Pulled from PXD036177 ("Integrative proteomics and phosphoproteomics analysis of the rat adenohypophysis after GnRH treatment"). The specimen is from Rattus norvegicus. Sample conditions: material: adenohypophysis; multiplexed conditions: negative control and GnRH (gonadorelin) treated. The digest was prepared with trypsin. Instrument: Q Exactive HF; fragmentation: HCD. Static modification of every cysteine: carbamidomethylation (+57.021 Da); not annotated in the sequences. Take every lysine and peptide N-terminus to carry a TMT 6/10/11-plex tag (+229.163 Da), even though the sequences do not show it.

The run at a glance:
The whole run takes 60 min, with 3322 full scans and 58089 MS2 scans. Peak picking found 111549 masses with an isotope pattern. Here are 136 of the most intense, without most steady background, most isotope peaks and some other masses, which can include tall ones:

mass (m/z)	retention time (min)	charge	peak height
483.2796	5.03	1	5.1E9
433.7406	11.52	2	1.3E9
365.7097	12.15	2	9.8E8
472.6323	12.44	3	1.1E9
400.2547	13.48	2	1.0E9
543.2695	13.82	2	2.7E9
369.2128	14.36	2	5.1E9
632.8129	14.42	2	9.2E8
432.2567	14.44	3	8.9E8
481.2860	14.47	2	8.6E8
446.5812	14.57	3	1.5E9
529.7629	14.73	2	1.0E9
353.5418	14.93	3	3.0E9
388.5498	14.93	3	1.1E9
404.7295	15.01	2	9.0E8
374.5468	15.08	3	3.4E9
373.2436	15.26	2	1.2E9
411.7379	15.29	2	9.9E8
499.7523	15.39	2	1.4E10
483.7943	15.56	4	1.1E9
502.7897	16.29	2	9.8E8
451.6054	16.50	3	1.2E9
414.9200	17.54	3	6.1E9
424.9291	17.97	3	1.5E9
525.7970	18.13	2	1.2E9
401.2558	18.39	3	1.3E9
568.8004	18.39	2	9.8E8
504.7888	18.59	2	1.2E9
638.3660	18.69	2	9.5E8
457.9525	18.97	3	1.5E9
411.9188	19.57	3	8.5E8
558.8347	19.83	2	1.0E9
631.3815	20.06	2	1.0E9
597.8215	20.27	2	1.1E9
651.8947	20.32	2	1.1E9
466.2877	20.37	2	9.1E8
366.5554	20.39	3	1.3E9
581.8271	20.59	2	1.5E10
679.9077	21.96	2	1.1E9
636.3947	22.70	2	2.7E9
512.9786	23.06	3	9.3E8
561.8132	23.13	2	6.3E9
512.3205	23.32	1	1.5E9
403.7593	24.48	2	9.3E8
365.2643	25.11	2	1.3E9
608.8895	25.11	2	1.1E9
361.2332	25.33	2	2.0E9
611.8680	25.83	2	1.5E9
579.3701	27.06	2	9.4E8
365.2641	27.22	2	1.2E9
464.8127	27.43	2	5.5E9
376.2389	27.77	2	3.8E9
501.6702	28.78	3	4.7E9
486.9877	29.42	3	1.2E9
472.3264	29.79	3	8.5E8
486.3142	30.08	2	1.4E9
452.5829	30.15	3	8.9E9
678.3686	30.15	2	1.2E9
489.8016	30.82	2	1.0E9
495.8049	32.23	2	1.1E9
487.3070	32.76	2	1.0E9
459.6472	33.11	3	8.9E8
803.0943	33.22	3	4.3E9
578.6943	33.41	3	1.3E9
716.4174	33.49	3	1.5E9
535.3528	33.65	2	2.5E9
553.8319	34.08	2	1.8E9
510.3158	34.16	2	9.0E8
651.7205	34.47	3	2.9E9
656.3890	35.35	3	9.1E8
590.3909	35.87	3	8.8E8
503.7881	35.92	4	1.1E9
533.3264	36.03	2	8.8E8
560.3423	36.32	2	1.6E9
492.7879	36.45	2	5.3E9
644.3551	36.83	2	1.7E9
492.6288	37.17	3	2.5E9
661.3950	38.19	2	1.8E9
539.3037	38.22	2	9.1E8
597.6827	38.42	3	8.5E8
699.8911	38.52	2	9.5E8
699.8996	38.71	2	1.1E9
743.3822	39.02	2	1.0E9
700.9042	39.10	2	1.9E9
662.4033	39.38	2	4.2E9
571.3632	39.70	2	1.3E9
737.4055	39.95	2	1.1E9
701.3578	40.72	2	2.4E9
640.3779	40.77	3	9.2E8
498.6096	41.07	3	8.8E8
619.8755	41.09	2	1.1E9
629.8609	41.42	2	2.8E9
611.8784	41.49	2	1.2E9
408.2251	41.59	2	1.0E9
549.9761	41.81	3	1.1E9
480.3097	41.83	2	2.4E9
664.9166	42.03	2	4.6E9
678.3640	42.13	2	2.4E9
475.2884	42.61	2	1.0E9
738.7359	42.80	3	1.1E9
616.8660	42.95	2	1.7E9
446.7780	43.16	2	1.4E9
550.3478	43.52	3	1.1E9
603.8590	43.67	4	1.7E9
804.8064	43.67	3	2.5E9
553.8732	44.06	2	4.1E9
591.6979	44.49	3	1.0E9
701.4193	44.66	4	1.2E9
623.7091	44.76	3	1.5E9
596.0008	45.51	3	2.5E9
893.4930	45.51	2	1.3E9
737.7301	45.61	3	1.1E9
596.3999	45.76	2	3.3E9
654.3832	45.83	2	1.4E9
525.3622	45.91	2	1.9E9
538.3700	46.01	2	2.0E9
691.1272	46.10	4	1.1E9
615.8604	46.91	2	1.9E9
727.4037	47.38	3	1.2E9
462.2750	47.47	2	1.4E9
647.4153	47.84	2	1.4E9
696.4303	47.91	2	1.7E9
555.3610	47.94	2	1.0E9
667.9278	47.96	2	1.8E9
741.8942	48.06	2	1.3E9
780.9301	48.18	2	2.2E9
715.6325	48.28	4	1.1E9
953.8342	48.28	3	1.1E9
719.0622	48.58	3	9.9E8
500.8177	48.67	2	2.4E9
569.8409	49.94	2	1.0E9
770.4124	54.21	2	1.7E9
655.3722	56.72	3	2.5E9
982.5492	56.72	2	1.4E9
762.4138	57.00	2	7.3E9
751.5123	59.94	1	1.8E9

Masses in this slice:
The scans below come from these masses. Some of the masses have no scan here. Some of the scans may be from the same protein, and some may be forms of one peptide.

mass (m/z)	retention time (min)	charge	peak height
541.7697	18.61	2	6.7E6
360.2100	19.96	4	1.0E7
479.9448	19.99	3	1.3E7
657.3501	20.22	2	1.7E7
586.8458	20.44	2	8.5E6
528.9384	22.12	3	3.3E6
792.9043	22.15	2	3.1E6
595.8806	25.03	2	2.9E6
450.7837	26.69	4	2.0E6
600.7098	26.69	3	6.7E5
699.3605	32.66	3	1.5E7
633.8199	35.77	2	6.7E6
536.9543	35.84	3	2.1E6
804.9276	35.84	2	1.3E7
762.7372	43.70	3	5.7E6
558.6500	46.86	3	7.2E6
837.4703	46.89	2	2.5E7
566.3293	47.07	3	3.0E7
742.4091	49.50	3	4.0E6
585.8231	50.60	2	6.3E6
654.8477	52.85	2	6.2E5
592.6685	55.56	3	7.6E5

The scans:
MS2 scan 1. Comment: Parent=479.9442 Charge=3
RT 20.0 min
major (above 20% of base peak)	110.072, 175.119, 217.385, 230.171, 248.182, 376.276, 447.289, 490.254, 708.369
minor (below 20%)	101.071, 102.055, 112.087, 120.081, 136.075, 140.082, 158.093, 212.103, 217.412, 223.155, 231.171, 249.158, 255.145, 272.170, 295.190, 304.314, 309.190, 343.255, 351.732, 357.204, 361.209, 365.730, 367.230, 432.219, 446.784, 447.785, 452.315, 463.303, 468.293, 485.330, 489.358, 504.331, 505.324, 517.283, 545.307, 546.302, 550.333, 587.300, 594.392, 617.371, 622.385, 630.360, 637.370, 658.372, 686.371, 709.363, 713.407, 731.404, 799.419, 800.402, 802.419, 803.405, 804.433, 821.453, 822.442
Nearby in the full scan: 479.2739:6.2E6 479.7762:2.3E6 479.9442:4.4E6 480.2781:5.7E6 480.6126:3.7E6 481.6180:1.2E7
Peptide call: LHHLYIQER, 98%
Fragment ions:
101.071,imm. Q
102.055,imm. E
110.072,imm. H
112.087,imm. R-NH3
136.075,imm. Y
158.093,y1-NH3+
175.119,y1+
230.171,cleaved tag
309.190,b3++
343.255,b1+
365.730,b4++
432.219,y3+
452.315,a2+
545.307,y4+
617.371,b3+
708.369,y5+
804.433,y6-NH3+
821.453,y6+

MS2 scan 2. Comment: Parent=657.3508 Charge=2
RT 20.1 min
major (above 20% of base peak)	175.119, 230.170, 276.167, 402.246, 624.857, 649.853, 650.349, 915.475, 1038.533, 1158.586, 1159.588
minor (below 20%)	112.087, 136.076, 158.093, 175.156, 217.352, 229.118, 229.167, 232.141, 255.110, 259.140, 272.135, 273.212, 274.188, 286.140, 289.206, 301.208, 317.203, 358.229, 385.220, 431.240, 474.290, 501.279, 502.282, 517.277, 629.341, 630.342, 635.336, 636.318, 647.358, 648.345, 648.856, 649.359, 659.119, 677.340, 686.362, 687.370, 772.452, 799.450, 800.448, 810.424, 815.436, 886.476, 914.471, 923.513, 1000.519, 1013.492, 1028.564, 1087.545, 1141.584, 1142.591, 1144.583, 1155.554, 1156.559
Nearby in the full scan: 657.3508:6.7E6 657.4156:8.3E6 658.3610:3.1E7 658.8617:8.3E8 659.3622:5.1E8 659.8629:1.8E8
Peptide call: AGTSTYIDTR, 99%
Fragment ions:
112.087,imm. R-NH3
136.076,imm. Y
158.093,y1-NH3+
175.119,y1+
230.170,cleaved tag
259.140,y2-NH3+
273.212,a1+
276.167,y2+
301.208,b1+
358.229,b2+
629.341,b5-H2O+
647.358,b5+
648.345,prec-H2O++
810.424,b6+
923.513,b7+
1013.492,y9+
1038.533,b8+

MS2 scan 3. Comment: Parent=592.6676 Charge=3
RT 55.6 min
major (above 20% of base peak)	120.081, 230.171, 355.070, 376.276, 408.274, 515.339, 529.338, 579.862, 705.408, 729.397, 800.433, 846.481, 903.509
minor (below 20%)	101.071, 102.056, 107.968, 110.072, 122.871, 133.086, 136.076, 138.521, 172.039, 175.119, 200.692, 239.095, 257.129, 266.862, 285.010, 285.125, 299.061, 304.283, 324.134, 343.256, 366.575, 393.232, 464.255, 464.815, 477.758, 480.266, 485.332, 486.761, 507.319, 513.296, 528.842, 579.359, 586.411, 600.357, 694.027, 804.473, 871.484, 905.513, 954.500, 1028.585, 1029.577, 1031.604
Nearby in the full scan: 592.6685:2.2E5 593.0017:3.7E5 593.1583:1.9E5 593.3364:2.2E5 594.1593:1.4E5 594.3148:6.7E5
Peptide call: AALDEAATVLQAAFR, 99%
Fragment ions:
101.071,imm. Q
102.056,imm. E
120.081,imm. F
175.119,y1+
230.171,cleaved tag
393.232,y3+
464.255,y4+
480.266,y9-NH3++
485.332,b3+
600.357,b4+
705.408,y6+
729.397,b5+
800.433,b6+
804.473,y7+
871.484,b7+
905.513,y8+
954.500,b8-H2O+
1029.577,y10-H2O+

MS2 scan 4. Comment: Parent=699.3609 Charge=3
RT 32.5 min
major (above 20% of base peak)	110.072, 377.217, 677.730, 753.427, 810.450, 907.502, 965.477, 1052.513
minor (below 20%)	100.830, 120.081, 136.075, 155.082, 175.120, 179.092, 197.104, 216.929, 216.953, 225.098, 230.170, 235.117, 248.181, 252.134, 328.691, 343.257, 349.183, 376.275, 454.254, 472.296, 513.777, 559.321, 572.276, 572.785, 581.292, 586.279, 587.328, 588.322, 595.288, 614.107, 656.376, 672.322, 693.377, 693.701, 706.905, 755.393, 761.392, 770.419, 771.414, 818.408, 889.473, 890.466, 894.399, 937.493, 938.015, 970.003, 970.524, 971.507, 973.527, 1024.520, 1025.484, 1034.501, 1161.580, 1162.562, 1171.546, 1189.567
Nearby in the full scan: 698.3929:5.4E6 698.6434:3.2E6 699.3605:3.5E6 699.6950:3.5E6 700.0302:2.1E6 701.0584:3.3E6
Peptide call: IEDSSGFSHPGPPPLSSR, 99%
Fragment ions:
110.072,imm. H
120.081,imm. F
155.082,PG internal
175.120,y1+
197.104,SH-CO internal
225.098,SH internal
230.170,cleaved tag
252.134,PGP internal
328.691,y6++
343.257,b1+
349.183,y3+
377.217,y7++
454.254,y9++
472.296,b2+
513.777,y10-H2O++
559.321,y5+
586.279,b9-H2O++
587.328,b3+
595.288,b9++
656.376,y6+
672.322,b11++
753.427,y7+
761.392,b5+
810.450,y8+
818.408,b6+
890.466,y9-NH3+
907.502,y9+
965.477,b7+
1024.520,a8+
1034.501,b8-H2O+
1052.513,b8+
1161.580,a9+
1171.546,b9-H2O+
1189.567,b9+

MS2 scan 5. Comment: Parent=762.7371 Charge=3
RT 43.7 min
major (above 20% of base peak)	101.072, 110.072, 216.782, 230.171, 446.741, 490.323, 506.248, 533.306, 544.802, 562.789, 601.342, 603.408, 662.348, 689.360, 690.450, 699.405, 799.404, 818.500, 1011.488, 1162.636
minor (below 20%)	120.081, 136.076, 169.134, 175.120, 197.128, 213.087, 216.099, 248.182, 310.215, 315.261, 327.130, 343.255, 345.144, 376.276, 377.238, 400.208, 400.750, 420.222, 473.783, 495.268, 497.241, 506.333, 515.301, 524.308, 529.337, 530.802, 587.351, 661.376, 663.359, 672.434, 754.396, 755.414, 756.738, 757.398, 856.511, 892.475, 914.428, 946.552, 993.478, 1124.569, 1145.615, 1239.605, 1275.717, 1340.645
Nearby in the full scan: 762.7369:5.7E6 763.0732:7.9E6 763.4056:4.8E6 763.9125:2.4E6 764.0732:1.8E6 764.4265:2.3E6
Peptide call: FLLSQQTDLPDHELSSAR, 99%
Fragment ions:
101.072,imm. Q
110.072,imm. H
120.081,imm. F
175.120,y1+
213.087,PD internal
216.099,SQ internal
230.171,cleaved tag
327.130,QTD-H2O internal
345.144,QTD internal
377.238,b1+
400.208,y7++
420.222,y4+
490.323,b2+
497.241,y9-H2O++
506.248,y9++
515.301,y5-H2O+
533.306,y5+
562.789,y10++
603.408,b3+
662.348,y6+
672.434,b4-H2O+
756.738,prec-H2O+++
799.404,y7+
818.500,b5+
914.428,y8+
946.552,b6+
993.478,y9-H2O+
1011.488,y9+
1124.569,y10+
1145.615,b8-NH3+
1162.636,b8+
1239.605,y11+
1275.717,b9+
1340.645,y12+

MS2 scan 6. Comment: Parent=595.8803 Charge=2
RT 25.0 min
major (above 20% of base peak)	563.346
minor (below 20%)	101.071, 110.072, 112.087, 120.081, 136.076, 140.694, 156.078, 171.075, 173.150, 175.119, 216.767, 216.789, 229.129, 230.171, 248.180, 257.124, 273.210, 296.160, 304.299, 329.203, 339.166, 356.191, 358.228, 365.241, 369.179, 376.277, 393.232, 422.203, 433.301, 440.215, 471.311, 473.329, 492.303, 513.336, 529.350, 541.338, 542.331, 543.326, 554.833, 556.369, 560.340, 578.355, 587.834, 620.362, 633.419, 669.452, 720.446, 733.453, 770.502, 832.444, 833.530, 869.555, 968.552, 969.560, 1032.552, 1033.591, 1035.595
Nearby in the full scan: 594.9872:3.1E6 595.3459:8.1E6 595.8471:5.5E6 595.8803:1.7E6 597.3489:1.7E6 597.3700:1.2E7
Peptide call: QLSSLGK, 55%; alternatively QLGSLSK, 5%
The fragments do not clearly separate these candidates.
Fragment ions for the leading candidate:
101.071,imm. Q
230.171,cleaved tag
358.228,b1+
376.277,y1+
433.301,y2+
471.311,b2+
529.350,y3-NH3+
633.419,y4+
720.446,y5+
833.530,y6+

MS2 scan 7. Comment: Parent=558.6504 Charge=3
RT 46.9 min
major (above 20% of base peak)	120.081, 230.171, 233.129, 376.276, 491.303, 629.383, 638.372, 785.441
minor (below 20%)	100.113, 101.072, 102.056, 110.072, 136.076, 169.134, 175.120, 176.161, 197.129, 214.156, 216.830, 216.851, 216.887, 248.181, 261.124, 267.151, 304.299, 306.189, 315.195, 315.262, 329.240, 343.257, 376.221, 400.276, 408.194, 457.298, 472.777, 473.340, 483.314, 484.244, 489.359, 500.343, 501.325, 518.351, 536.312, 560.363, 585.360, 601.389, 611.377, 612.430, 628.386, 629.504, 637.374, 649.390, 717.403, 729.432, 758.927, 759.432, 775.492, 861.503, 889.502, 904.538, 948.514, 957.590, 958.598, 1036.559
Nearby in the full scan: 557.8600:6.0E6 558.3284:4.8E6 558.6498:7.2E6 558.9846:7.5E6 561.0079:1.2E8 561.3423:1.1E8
Peptide call: LGTQPYFFDK, 99%
Fragment ions:
101.072,imm. Q
120.081,imm. F
136.076,imm. Y
230.171,cleaved tag
233.129,PY-CO internal
261.124,PY internal
315.262,a1+
343.257,b1+
376.276,y1+
400.276,b2+
408.194,PYF internal
483.314,b3-H2O+
491.303,y2+
501.325,b3+
601.389,a4+
611.377,b4-H2O+
629.383,b4+
638.372,y3+
785.441,y4+
861.503,a6+
889.502,b6+
948.514,y5+
1036.559,b7+

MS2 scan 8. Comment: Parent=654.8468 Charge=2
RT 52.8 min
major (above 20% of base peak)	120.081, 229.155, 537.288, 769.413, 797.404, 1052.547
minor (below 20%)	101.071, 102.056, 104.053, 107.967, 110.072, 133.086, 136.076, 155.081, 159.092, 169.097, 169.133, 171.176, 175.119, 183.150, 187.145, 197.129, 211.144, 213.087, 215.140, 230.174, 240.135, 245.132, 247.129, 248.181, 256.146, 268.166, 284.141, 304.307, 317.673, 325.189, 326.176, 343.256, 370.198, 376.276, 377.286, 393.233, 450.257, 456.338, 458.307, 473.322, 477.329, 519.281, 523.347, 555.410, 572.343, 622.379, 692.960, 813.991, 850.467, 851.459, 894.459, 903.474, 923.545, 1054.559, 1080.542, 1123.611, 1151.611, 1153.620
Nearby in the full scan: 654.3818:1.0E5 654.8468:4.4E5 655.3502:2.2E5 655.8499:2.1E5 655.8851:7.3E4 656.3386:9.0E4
Peptide call: YGSPYPWPL, 98%
Fragment ions:
136.076,imm. Y
159.092,imm. W
211.144,y2-H2O+
229.155,y2+
256.146,PW-CO internal
284.141,PW internal
393.233,b1+
450.257,b2+
519.281,b3-H2O+
537.288,b3+
769.413,a5+
797.404,b5+
894.459,b6+
1052.547,a7+
1080.542,b7+

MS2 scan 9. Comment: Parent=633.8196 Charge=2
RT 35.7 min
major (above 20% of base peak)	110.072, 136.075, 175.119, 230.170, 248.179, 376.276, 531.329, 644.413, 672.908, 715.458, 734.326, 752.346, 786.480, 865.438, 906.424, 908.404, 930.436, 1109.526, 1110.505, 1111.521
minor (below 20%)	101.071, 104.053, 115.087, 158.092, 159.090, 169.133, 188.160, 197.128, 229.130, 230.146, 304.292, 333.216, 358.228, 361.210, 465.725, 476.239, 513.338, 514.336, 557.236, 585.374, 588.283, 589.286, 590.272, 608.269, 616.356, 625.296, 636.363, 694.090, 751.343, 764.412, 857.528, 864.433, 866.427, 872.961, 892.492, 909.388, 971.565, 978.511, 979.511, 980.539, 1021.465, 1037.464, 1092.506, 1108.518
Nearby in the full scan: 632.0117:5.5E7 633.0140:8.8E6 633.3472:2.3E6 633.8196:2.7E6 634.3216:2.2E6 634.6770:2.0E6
Peptide call: MSCWNLAR, 90%
Fragment ions:
104.053,imm. M
158.092,y1-NH3+
159.090,imm. W
175.119,y1+
229.130,y2-NH3+
230.170,cleaved tag
333.216,a1+
361.210,b1+
590.272,b3-H2O+
608.269,b3+
625.296,prec-NH3++
906.424,y7+
908.404,b5+
1021.465,b6+
1092.506,b7+
Likely co-fragmented peptide: TSILAAANPVSGHYDR (3+, m/z 634.34): b3+ 531.329, b4+ 644.413, b5+ 715.458, b7+ 857.528, y8+ 930.436, b8+ 971.565

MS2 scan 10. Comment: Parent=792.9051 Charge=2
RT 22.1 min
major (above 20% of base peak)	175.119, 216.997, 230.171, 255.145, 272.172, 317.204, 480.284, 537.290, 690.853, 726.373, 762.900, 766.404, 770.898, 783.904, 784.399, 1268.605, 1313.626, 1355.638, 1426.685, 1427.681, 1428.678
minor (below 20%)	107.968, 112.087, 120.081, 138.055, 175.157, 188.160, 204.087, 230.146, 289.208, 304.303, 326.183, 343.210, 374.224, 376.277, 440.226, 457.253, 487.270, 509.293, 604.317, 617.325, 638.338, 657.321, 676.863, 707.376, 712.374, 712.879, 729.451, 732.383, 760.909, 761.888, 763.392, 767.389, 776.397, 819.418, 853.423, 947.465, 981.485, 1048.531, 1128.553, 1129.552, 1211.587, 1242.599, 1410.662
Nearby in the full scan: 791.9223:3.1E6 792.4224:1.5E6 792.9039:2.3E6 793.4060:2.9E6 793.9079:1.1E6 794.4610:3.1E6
Peptide call: SGYTQSQFNAPR, 99%
Fragment ions:
112.087,imm. R-NH3
120.081,imm. F
175.119,y1+
230.171,cleaved tag
255.145,y2-NH3+
272.172,y2+
289.208,a1+
317.204,b1+
326.183,y3-NH3+
343.210,y3+
374.224,b2+
440.226,y4-NH3+
457.253,y4+
509.293,a3+
537.290,b3+
604.317,y5+
638.338,b4+
732.383,y6+
766.404,b5+
783.904,prec-H2O++
784.399,prec-NH3++
819.418,y7+
853.423,b6+
947.465,y8+
981.485,b7+
1048.531,y9+
1128.553,b8+
1129.552,b8+ isotope
1211.587,y10+
1242.599,b9+
1268.605,y11+
1313.626,b10+

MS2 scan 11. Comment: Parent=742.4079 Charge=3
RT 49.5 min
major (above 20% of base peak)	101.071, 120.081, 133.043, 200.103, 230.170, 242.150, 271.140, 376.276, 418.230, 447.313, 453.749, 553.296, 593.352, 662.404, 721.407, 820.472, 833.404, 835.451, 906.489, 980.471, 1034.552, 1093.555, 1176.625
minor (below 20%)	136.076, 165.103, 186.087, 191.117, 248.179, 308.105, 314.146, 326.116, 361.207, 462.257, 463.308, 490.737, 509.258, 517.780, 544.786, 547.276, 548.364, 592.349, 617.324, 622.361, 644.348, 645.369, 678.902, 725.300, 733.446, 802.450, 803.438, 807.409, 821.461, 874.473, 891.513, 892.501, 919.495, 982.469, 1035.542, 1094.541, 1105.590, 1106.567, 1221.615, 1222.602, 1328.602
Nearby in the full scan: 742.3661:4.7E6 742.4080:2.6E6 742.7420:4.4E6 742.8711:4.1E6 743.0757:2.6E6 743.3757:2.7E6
Peptide call: NLCSEFLQLASANTAK, 99%
Fragment ions:
101.071,imm. Q
120.081,imm. F
133.043,imm. C(cam)
230.170,cleaved tag
376.276,y1+
447.313,y2+
548.364,y3+
617.324,b3+
662.404,y4+
733.446,y5+
820.472,y6+
833.404,b5+
891.513,y7+
980.471,b6+
1093.555,b7+
1221.615,b8+

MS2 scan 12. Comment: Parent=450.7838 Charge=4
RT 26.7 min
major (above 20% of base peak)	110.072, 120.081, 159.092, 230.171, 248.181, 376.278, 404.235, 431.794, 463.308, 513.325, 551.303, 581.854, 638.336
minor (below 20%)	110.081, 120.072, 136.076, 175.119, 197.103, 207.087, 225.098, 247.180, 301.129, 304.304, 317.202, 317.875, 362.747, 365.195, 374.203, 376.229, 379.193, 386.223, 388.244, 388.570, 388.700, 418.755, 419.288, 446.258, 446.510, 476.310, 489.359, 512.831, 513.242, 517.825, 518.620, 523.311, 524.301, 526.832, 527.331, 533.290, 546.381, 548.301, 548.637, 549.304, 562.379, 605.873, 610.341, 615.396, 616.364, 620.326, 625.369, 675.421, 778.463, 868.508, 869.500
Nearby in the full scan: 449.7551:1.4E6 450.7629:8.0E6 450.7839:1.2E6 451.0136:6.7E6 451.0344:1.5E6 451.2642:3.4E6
Peptide call: KHINTWVSK, 99%
Fragment ions:
110.072,imm. H
159.092,imm. W
230.171,cleaved tag
317.875,b4+++
362.747,b2++
365.195,HIN internal
376.278,y1+
419.288,b3++
463.308,y2+
476.310,b4++
517.825,b5-H2O++
526.832,b5++
527.331,b5++ isotope
562.379,y3+

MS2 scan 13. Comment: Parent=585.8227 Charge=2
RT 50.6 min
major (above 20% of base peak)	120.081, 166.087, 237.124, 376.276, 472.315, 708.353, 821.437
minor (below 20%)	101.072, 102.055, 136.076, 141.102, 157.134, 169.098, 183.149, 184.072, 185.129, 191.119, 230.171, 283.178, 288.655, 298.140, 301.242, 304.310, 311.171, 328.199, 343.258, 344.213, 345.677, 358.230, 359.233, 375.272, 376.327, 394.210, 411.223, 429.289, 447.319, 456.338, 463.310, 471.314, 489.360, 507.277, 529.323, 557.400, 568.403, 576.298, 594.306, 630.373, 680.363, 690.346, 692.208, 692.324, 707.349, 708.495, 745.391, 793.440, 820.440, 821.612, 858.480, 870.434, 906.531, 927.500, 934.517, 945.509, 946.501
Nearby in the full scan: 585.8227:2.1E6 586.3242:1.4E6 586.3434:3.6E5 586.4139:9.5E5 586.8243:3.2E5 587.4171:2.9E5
Peptide call: NYSNLLAF, 99%
Fragment ions:
120.081,imm. F
136.076,imm. Y
157.134,LA-CO internal
166.087,y1+
185.129,LA internal
230.171,cleaved tag
237.124,y2+
344.213,b1+
507.277,b2+
576.298,b3-H2O+
594.306,b3+
690.346,b4-H2O+
708.353,b4+
793.440,a5+
821.437,b5+
906.531,a6+
934.517,b6+

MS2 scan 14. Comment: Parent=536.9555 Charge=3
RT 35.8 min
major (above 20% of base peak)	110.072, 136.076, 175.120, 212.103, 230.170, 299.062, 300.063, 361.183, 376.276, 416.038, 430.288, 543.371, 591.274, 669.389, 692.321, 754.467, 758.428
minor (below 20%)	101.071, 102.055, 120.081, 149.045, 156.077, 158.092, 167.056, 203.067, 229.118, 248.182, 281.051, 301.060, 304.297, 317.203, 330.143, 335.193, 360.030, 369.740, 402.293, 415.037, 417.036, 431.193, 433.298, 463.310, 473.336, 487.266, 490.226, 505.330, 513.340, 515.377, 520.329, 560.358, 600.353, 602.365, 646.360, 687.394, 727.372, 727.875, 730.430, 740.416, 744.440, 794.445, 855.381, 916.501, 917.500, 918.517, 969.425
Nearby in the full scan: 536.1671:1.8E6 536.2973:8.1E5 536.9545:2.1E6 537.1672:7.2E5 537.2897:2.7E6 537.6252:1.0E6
Peptide call: SLLPNYTTEGER, 99%
Fragment ions:
102.055,imm. E
136.076,imm. Y
158.092,y1-NH3+
175.120,y1+
212.103,PN internal
230.170,cleaved tag
317.203,b1+
361.183,y3+
402.293,a2+
430.288,b2+
490.226,y4+
515.377,a3+
543.371,b3+
591.274,y5+
692.321,y6+
754.467,b5+
855.381,y7+
969.425,y8+

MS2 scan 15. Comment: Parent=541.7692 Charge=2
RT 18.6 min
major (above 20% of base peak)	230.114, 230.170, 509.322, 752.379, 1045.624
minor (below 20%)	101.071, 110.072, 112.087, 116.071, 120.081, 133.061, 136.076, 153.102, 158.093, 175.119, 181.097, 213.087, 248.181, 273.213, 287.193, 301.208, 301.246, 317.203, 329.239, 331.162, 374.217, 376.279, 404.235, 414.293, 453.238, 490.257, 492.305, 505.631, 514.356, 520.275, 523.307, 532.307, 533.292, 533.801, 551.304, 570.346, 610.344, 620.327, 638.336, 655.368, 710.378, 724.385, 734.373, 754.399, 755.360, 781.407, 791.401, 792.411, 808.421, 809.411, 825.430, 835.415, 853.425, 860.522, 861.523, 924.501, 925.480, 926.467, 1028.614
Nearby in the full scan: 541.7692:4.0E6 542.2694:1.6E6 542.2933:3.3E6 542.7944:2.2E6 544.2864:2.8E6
Peptide call: SSFSNTPN, 99%
Fragment ions:
120.081,imm. F
133.061,y1+
213.087,y2-NH3+
230.114,y2+
230.170,cleaved tag
317.203,b1+
331.162,y3+
404.235,b2+
523.307,a3+
533.292,b3-H2O+
551.304,b3+
610.344,a4+
620.327,b4-H2O+
638.336,b4+
724.385,a5+
734.373,b5-H2O+
752.379,b5+
825.430,a6+
835.415,b6-H2O+
853.425,b6+

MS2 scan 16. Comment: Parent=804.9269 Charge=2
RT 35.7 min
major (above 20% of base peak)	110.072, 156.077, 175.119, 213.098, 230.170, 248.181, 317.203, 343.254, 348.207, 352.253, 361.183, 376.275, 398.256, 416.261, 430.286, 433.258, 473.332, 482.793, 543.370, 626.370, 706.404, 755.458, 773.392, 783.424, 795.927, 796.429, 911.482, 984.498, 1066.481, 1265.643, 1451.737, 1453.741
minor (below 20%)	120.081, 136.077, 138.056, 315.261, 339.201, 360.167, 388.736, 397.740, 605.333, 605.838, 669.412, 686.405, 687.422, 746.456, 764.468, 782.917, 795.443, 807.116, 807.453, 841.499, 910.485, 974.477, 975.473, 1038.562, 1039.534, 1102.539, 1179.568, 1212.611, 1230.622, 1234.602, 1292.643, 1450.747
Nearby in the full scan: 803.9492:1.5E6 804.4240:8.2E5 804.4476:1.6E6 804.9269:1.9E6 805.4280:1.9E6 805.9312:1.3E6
Same neutral mass as scan 14, at another charge and at about the same time. Recurring here: scan 14's b1+, b2+, b3+, y1+ and y3+.
Peptide call: SLLPNYTTEGER, 90%
Fragment ions:
136.077,imm. Y
175.119,y1+
230.170,cleaved tag
317.203,b1+
361.183,y3+
430.286,b2+
543.370,b3+
795.927,prec-H2O++
1066.481,y9+
1179.568,y10+
1292.643,y11+

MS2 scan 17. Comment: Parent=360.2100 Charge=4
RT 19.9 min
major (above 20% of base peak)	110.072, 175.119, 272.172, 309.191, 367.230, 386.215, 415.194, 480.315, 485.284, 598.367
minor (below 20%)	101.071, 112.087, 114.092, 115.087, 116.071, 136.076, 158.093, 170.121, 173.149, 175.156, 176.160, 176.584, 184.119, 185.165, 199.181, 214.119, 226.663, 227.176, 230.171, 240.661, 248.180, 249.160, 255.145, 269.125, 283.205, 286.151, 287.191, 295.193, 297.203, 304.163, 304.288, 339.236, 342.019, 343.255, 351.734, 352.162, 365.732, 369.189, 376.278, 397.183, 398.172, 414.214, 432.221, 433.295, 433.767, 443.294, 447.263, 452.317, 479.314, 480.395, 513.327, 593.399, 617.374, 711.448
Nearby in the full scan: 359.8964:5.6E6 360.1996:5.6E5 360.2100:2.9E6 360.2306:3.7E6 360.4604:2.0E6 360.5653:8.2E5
The same neutral mass as scan 1, in a different charge state and at about the same time. Shared peaks include scan 1's b1+, b3+, b3++, b4++, y1+ and y3+.
Peptide call: LHHLYIQER, 99%
Fragment ions:
101.071,imm. Q
110.072,imm. H
112.087,imm. R-NH3
136.076,imm. Y
158.093,y1-NH3+
175.119,y1+
230.171,cleaved tag
240.661,b2++
286.151,y2-H2O+
304.163,y2+
309.191,b3++
343.255,b1+
365.732,b4++
414.214,y3-H2O+
415.194,y3-NH3+
432.221,y3+
447.263,b5++
452.317,a2+
480.315,b2+
617.374,b3+
Likely co-fragmented peptide: HLLVNPR (3+, m/z 359.90): y2+ 272.172, y3+ 386.215, y4+ 485.284, b3+ 593.399, y5+ 598.367, y6+ 711.448

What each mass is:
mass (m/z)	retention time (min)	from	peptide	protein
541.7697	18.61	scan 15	SSFSNTPN	Caprin1
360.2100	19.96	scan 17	LHHLYIQER	Capn6
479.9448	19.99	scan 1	LHHLYIQER	Capn6
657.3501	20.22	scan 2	AGTSTYIDTR	Capn6
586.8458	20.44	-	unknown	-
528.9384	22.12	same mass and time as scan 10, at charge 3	SGYTQSQFNAPR	Caprin1
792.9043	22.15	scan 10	SGYTQSQFNAPR	Caprin1
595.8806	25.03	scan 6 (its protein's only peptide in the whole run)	QLSSLGK (uncertain)	Urb1, if the peptide is right (rests on one peptide)
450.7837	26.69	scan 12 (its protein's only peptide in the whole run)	KHINTWVSK	Serpinb9 (rests on one peptide)
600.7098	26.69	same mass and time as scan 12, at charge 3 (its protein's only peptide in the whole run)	KHINTWVSK	Serpinb9 (rests on one peptide)
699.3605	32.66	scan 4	IEDSSGFSHPGPPPLSSR	Tcf25
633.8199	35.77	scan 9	MSCWNLAR	Capn6
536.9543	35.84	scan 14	SLLPNYTTEGER	Tcf25
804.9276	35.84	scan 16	SLLPNYTTEGER	Tcf25
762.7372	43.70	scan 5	FLLSQQTDLPDHELSSAR	Tcf25
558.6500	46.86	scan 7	LGTQPYFFDK	Mtx2
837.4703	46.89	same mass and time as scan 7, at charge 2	LGTQPYFFDK	Mtx2
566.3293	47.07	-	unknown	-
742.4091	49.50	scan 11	NLCSEFLQLASANTAK	Stambp
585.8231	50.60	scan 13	NYSNLLAF	Mtx2
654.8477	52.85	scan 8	YGSPYPWPL	Mtx2
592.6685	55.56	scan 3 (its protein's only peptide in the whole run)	AALDEAATVLQAAFR	Iqce (rests on one peptide)

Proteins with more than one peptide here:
- Scans 1, 2, 9 and 17: 3 peptides of Calpain-6 (Capn6, O88501). These scans cover residues 436-454 and 504-511 of its 641 residues.
- Scans 4, 5, 14 and 16: 3 peptides of Ribosome quality control complex subunit TCF25 (Tcf25, A0A8I6ASZ5). These scans cover residues 158-175, 417-434 and 606-617 of its 666 residues.
- Scans 7, 8 and 13: 3 peptides of Metaxin-2 (Mtx2, F7FAZ7). These scans cover residues 145-153, 197-206 and 238-245 of its 263 residues.
- Scans 10 and 15: 2 peptides of Caprin-1 (Caprin1, Q5M9G3). These scans cover residues 639-658 of its 707 residues.